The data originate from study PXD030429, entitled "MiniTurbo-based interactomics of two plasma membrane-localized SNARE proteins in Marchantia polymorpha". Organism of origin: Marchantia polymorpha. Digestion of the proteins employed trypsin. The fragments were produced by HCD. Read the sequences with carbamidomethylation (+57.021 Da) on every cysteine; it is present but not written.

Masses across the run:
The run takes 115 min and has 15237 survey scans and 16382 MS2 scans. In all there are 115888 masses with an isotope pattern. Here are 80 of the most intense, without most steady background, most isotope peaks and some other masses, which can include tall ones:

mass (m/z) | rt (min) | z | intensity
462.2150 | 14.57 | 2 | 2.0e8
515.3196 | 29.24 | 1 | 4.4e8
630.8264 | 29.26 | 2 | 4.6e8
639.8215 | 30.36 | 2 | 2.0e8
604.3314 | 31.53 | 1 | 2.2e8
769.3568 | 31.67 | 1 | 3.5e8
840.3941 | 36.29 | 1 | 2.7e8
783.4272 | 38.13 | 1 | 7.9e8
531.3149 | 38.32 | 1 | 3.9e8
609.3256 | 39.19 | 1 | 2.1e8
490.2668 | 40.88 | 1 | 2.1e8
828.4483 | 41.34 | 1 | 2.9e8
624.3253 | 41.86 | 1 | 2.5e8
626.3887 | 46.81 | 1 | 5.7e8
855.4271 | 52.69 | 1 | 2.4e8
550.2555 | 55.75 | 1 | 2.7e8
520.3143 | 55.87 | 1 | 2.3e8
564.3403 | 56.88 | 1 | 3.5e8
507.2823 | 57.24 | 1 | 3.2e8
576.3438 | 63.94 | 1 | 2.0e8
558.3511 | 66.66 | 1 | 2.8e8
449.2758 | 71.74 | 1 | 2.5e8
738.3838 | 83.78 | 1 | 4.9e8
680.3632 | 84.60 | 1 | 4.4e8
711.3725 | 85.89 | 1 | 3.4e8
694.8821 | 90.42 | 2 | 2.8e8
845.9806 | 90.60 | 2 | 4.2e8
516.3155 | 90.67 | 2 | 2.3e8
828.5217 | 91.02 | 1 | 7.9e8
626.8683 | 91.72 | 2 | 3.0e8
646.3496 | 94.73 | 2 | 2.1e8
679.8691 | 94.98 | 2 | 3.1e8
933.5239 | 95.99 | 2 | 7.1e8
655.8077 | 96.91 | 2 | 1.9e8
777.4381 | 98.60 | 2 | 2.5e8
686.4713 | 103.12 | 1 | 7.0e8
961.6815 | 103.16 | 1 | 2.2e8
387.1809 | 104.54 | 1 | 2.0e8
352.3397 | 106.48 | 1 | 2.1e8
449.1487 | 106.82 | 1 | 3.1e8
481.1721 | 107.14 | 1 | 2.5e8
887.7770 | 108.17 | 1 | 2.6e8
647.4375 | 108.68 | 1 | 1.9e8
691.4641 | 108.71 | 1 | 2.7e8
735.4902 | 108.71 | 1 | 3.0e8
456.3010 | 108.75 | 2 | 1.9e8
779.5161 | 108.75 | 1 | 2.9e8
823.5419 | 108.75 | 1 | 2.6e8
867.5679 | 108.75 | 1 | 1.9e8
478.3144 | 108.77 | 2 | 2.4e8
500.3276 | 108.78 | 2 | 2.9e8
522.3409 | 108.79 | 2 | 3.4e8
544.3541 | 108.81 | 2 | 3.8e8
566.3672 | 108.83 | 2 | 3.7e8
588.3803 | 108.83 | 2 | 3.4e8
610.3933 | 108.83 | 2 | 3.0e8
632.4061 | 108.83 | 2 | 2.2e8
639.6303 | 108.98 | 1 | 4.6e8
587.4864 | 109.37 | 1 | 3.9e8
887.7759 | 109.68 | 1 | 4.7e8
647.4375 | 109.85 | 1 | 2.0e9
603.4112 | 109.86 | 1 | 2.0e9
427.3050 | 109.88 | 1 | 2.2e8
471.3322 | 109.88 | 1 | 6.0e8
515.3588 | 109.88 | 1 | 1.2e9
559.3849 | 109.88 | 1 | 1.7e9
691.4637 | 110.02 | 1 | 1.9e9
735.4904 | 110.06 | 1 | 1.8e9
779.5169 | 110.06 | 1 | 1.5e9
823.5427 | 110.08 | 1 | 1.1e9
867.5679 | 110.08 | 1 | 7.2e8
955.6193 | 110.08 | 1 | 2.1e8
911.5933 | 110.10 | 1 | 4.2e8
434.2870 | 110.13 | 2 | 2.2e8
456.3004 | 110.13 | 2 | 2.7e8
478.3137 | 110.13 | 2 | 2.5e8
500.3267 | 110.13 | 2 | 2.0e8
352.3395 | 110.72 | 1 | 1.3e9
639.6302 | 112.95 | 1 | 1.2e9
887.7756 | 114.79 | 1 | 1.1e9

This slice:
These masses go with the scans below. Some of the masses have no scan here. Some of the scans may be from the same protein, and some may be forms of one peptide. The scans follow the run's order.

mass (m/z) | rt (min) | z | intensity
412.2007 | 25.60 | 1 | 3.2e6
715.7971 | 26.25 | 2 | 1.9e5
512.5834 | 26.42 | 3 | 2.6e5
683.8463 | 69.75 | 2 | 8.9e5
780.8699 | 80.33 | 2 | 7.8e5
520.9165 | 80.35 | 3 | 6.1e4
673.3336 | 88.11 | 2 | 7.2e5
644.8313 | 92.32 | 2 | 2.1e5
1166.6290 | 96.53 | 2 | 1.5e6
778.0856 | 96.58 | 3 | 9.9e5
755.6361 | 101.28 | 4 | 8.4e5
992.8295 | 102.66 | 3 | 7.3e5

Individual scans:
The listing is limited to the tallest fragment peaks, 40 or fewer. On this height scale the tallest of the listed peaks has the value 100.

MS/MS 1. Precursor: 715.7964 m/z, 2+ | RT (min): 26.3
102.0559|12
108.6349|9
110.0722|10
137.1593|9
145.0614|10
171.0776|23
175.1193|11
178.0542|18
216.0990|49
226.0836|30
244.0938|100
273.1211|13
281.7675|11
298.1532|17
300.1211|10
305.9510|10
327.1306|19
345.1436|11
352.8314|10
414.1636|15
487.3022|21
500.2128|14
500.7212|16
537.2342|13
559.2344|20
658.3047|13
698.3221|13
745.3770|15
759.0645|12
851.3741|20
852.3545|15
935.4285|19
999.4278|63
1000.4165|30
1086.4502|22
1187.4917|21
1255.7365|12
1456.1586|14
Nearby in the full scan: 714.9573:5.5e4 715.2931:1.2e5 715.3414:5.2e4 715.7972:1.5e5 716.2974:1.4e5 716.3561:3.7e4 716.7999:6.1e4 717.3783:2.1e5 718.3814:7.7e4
Likeliest peptide: NETSPEDVGGM(ox)HAA
Match confidence: 90%
Peak identities:
imm. E: 102.06
imm. H: 110.07
a2: 216.10
b2-H2O: 226.08
b2: 244.09
y3: 298.15
b3-H2O: 327.13
b3: 345.14
b4-H2O: 414.16
y10(2+): 500.21
y6: 559.23
y7: 658.30
y10-CH4SO: 935.43
y10: 999.43
y11: 1086.45
y12: 1187.49

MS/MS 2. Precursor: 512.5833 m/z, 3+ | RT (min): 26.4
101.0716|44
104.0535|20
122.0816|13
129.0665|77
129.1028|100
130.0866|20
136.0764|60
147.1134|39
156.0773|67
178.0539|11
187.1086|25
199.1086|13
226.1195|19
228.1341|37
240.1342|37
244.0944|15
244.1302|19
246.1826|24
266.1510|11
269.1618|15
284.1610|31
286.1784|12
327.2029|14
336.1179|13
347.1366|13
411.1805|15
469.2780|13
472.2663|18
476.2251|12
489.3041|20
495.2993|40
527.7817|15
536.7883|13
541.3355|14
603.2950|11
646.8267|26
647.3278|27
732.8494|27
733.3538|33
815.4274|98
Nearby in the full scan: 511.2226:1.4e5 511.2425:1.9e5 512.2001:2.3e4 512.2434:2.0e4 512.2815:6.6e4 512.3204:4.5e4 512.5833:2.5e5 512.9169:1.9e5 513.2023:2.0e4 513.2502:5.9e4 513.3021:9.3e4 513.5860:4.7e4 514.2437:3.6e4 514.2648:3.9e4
Likeliest peptide: AGDGYEKPNDGSVVK
Match confidence: 99%
Peak identities:
a2: 101.07
b2: 129.07
y1-H2O: 129.10
y1-NH3: 130.09
imm. Y: 136.08
y1: 147.11
int SV: 187.11
int GSV-H2O: 226.12
b3: 244.09
int GSV: 244.13
y2: 246.18
int SVV: 286.18
int DGY: 336.12
y9(2+): 472.27
y5: 489.30
y10-H2O(2+): 527.78
y10(2+): 536.79
y12(2+): 646.83
y12(2+) 13C: 647.33
y14(2+): 732.85
y14(2+) 13C: 733.35
y8: 815.43

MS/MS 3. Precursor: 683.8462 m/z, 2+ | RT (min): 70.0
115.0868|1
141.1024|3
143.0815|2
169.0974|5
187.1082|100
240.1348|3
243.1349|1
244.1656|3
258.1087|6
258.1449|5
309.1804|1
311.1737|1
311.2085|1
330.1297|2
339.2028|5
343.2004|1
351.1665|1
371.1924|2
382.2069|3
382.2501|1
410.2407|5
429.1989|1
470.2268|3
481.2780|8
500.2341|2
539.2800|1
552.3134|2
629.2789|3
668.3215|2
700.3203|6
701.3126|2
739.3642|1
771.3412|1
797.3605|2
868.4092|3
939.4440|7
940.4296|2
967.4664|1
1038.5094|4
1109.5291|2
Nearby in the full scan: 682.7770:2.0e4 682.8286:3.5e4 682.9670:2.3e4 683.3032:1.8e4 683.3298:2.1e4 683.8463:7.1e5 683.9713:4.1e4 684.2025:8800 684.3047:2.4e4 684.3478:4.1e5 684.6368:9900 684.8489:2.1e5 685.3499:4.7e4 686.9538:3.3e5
Likeliest peptide: AADLEEAPAAVAAPA
Match confidence: 99%
Peak identities:
a2: 115.09
b2: 143.08
y2-H2O: 169.10
y2: 187.11
y3-H2O: 240.13
int LE: 243.13
b3: 258.11
y3: 258.14
y4-H2O: 311.17
int EEA: 330.13
int PAAV: 339.20
a4: 343.20
b4: 371.19
int PAAVA: 410.24
int ADLE: 429.20
int PAAVAA: 481.28
b5: 500.23
b6: 629.28
b7: 700.32
b8: 797.36
b9: 868.41
b10: 939.44
b11: 1038.51

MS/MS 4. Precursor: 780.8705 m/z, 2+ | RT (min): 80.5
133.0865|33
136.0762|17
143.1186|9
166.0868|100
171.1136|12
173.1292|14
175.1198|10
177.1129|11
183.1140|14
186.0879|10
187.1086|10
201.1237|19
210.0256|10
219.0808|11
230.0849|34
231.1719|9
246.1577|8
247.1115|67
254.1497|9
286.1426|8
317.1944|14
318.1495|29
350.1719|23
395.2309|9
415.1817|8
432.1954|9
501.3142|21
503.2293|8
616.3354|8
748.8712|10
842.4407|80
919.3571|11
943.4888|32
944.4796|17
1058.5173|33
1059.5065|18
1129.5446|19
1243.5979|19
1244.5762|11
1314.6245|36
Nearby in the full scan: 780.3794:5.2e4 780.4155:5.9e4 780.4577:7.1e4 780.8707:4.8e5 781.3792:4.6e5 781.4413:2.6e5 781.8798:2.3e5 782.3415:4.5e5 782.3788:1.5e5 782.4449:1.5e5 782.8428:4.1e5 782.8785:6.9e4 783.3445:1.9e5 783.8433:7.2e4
Likeliest peptide: VM(ox)ANADTPEDALAAR
Match confidence: 99%
Peak identities:
y1: 175.12
b2-CH4SO: 183.11
int AN: 186.09
int M(ox)A: 219.08
y2: 246.16
b2: 247.11
b3-CH4SO: 254.15
y3: 317.19
b3: 318.15
b4: 432.20
y5: 501.31
b5: 503.23
precursor-CH4SO(2+): 748.87
y8: 842.44
y9: 943.49
y10: 1058.52
y11: 1129.54
y12: 1243.60
y13: 1314.62

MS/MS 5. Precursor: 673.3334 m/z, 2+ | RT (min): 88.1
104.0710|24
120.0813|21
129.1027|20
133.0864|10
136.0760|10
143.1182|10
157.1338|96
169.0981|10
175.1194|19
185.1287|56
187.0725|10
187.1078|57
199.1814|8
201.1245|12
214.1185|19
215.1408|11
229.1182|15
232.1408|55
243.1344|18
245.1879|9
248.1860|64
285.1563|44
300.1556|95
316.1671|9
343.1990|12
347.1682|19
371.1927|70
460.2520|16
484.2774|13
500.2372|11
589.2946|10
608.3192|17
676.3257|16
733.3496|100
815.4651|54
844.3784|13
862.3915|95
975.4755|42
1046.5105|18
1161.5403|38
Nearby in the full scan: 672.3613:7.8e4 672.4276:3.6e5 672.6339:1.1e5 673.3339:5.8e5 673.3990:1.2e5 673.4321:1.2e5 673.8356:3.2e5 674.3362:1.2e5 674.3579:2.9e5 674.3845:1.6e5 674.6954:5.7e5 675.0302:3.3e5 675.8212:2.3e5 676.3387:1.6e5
Likeliest peptide: AIDALEGSELDGR
Match confidence: 99%
Peak identities:
a2: 157.13
y1: 175.12
b2: 185.13
int DA: 187.07
int ID-CO: 201.12
int LE-CO: 215.14
int ID: 229.12
y2: 232.14
int LE: 243.13
b3: 300.16
a4: 343.20
y3: 347.17
b4: 371.19
y4: 460.25
b5: 484.28
y5: 589.29
y6: 676.33
y7: 733.35
y8-H2O: 844.38
y8: 862.39
y9: 975.48
y10: 1046.51
y11: 1161.54

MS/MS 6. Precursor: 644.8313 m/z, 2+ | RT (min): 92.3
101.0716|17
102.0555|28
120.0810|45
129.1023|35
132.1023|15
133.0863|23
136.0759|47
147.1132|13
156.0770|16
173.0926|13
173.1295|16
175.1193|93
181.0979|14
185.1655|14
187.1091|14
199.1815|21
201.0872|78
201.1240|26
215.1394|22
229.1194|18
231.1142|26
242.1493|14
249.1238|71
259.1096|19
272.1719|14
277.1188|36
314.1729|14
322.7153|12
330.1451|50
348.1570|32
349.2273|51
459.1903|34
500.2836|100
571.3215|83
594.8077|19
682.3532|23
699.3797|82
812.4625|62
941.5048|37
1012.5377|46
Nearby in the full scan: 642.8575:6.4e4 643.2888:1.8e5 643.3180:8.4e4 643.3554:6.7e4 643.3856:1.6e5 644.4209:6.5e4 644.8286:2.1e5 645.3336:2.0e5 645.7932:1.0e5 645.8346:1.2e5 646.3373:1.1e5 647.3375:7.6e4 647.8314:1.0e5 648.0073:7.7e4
Likeliest peptide: EFAELQAPIDR
Match confidence: 99%
Peak identities:
imm. Q: 101.07
a1: 102.06
imm. F: 120.08
int AE-CO: 173.09
y1: 175.12
int AE: 201.09
int ID-CO: 201.12
int ID: 229.12
int LQ: 242.15
a2: 249.12
b2-H2O: 259.11
b2: 277.12
int AEL: 314.17
b3-H2O: 330.15
b3: 348.16
b4-H2O: 459.19
y4: 500.28
y5: 571.32
y6-NH3: 682.35
y6: 699.38
y7: 812.46
y8: 941.50
y9: 1012.54

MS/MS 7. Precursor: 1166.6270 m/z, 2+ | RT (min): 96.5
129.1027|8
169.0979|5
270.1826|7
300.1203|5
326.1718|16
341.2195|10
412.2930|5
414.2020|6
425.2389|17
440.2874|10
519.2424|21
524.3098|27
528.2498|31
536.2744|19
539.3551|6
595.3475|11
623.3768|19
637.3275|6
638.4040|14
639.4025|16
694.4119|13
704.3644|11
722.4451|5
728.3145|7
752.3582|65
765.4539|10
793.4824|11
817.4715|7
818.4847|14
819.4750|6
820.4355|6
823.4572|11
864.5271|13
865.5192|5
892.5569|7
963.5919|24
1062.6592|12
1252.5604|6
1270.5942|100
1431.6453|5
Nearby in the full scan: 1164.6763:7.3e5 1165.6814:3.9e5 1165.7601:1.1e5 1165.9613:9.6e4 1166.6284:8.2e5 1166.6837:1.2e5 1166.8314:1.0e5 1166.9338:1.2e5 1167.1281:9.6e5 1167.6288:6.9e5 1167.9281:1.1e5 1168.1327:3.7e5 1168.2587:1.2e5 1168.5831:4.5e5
Likeliest peptide: VGLVAPIDVVVPPGNTGLDPSQTS
Match confidence: 90%
Peak identities:
a2: 129.10
b3: 270.18
int DPS: 300.12
int PID: 326.17
int GLVA: 341.22
a5: 412.29
int PSQT: 414.20
int PIDV: 425.24
b5: 440.29
y5: 519.24
int PIDVV: 524.31
int PIDVVV: 623.38
b8: 765.45
b9: 864.53
b10: 963.59
b11: 1062.66
y13: 1270.59

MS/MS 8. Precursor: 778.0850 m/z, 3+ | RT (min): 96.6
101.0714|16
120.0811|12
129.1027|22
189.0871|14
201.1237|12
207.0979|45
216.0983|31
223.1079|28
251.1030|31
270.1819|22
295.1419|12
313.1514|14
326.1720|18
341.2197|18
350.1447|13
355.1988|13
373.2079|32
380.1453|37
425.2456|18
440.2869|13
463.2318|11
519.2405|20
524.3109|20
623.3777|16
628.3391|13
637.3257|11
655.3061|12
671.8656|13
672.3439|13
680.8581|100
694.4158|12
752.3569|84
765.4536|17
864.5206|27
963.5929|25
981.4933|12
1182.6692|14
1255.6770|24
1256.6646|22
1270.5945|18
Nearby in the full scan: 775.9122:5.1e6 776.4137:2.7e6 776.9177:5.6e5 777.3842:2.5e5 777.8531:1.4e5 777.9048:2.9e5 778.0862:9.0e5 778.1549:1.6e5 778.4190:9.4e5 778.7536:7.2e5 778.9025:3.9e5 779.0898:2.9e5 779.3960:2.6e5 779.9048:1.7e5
Same neutral mass as scan 7, in a different charge state and at about the same time. Shared peaks include scan 7's b3, b5, b8, b9, b10, y5 and y13.
Likeliest peptide: VGLVAPIDVVVPPGNTGLDPSQTS
Match confidence: 90%
Peak identities:
imm. Q: 101.07
a2: 129.10
y2-H2O: 189.09
y2: 207.10
b3: 270.18
int PSQ-H2O: 295.14
int PSQ: 313.15
int PID: 326.17
int GLVA: 341.22
b5: 440.29
y5: 519.24
int PIDVV: 524.31
int PIDVVV: 623.38
b8: 765.45
b9: 864.52
b10: 963.59
y13: 1270.59

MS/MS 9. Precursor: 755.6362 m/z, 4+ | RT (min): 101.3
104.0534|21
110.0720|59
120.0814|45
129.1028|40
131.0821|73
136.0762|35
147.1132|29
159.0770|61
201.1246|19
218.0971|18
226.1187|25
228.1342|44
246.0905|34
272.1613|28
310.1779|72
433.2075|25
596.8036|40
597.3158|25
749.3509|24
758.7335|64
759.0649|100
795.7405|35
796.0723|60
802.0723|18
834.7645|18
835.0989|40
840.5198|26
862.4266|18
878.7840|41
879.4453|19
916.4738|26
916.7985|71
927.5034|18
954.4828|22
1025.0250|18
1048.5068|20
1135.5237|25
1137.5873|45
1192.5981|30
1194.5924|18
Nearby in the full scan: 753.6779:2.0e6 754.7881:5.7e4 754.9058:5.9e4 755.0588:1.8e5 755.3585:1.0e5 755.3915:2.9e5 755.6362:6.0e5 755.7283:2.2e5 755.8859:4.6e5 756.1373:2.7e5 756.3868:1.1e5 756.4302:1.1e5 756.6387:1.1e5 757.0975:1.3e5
Likeliest peptide: SAINMVEPQHLDQLLHPQFENPAVYK as its M+1 isotope
Match confidence: 90%
Peak identities:
imm. M: 104.05
imm. H: 110.07
imm. F: 120.08
y1-H2O: 129.10
a2: 131.08
imm. Y: 136.08
y1: 147.11
b2: 159.08
int NM-CO: 218.10
int PQ: 226.12
int IN: 228.13
int NM: 246.09
b3: 272.16
y2: 310.18
y10(2+): 596.80
y19(3+): 758.73
y19(3+) 13C: 759.06
y21(3+): 834.76
y21(3+) 13C: 835.10
y23(3+): 916.47
y17(2+): 1025.03
y19(2+): 1137.59
y10: 1192.60

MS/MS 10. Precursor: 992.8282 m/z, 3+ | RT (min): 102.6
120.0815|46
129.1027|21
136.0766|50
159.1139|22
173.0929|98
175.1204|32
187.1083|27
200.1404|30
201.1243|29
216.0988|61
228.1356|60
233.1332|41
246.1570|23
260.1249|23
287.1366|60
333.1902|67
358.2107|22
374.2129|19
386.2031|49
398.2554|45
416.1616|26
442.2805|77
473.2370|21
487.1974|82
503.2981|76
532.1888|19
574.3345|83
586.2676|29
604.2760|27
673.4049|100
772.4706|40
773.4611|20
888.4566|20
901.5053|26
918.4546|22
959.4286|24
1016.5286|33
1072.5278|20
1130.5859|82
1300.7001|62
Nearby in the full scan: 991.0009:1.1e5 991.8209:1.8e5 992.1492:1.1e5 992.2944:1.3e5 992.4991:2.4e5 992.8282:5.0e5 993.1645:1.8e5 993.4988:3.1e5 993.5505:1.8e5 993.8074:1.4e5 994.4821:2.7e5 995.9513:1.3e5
Likeliest peptide: SGAAVSMPGMMDTVLNLGLNDEVVAGLSAR as its M+1 isotope
Match confidence: 98%
Peak identities:
int VS-CO: 159.11
y1: 175.12
int VS: 187.11
int LN-CO: 200.14
int TV: 201.12
b3: 216.10
int LN: 228.14
y2: 246.16
b4: 287.14
y3: 333.19
a5: 358.21
b5: 386.20
b6: 473.24
y5: 503.30
int PGMMD: 532.19
y6: 574.33
b7-H2O: 586.27
b7: 604.28
y7: 673.40
y8: 772.47
y9: 901.51
y10: 1016.53
y11: 1130.59
y13: 1300.70

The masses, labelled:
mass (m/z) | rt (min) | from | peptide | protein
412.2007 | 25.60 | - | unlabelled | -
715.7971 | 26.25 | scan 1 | NETSPEDVGGM(ox)HAA | pyruvate, phosphate dikinase (A0A176VEY9)
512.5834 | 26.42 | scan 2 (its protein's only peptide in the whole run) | AGDGYEKPNDGSVVK | peptidylprolyl isomerase (A0A176W7I9) (rests on one peptide)
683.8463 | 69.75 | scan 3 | AADLEEAPAAVAAPA | RRM domain-containing protein (A0AAF6B4H0)
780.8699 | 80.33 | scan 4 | VM(ox)ANADTPEDALAAR | pyruvate, phosphate dikinase (A0A176VEY9)
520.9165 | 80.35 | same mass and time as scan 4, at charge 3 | VM(ox)ANADTPEDALAAR | pyruvate, phosphate dikinase (A0A176VEY9)
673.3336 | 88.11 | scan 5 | AIDALEGSELDGR | RRM domain-containing protein (A0AAF6B4H0)
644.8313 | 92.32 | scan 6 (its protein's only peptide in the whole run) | EFAELQAPIDR | Amine oxidase domain-containing protein (A0A176VX22) (rests on one peptide)
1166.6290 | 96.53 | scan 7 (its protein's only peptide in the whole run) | VGLVAPIDVVVPPGNTGLDPSQTS | 60S acidic ribosomal protein P0 (A0A176VJ96) (rests on one peptide)
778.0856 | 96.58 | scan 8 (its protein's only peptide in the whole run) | VGLVAPIDVVVPPGNTGLDPSQTS | 60S acidic ribosomal protein P0 (A0A176VJ96) (rests on one peptide)
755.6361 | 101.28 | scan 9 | SAINMVEPQHLDQLLHPQFENPAVYK as its M+1 isotope | pyruvate, phosphate dikinase (A0A176VEY9)
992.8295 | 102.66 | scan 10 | SGAAVSMPGMMDTVLNLGLNDEVVAGLSAR as its M+1 isotope | pyruvate, phosphate dikinase (A0A176VEY9)

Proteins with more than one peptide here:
- Scans 1, 4, 9 and 10: 4 peptides of pyruvate, phosphate dikinase (AXG93_4273s1040, A0A176VEY9). These scans cover residues 311-340, 579-604, 645-658 and 752-766 of its 1090 residues.
- Scans 3 and 5: 2 peptides of RRM domain-containing protein (Mp_3g24820, A0AAF6B4H0). These scans cover residues 69-83 and 142-154 of its 285 residues.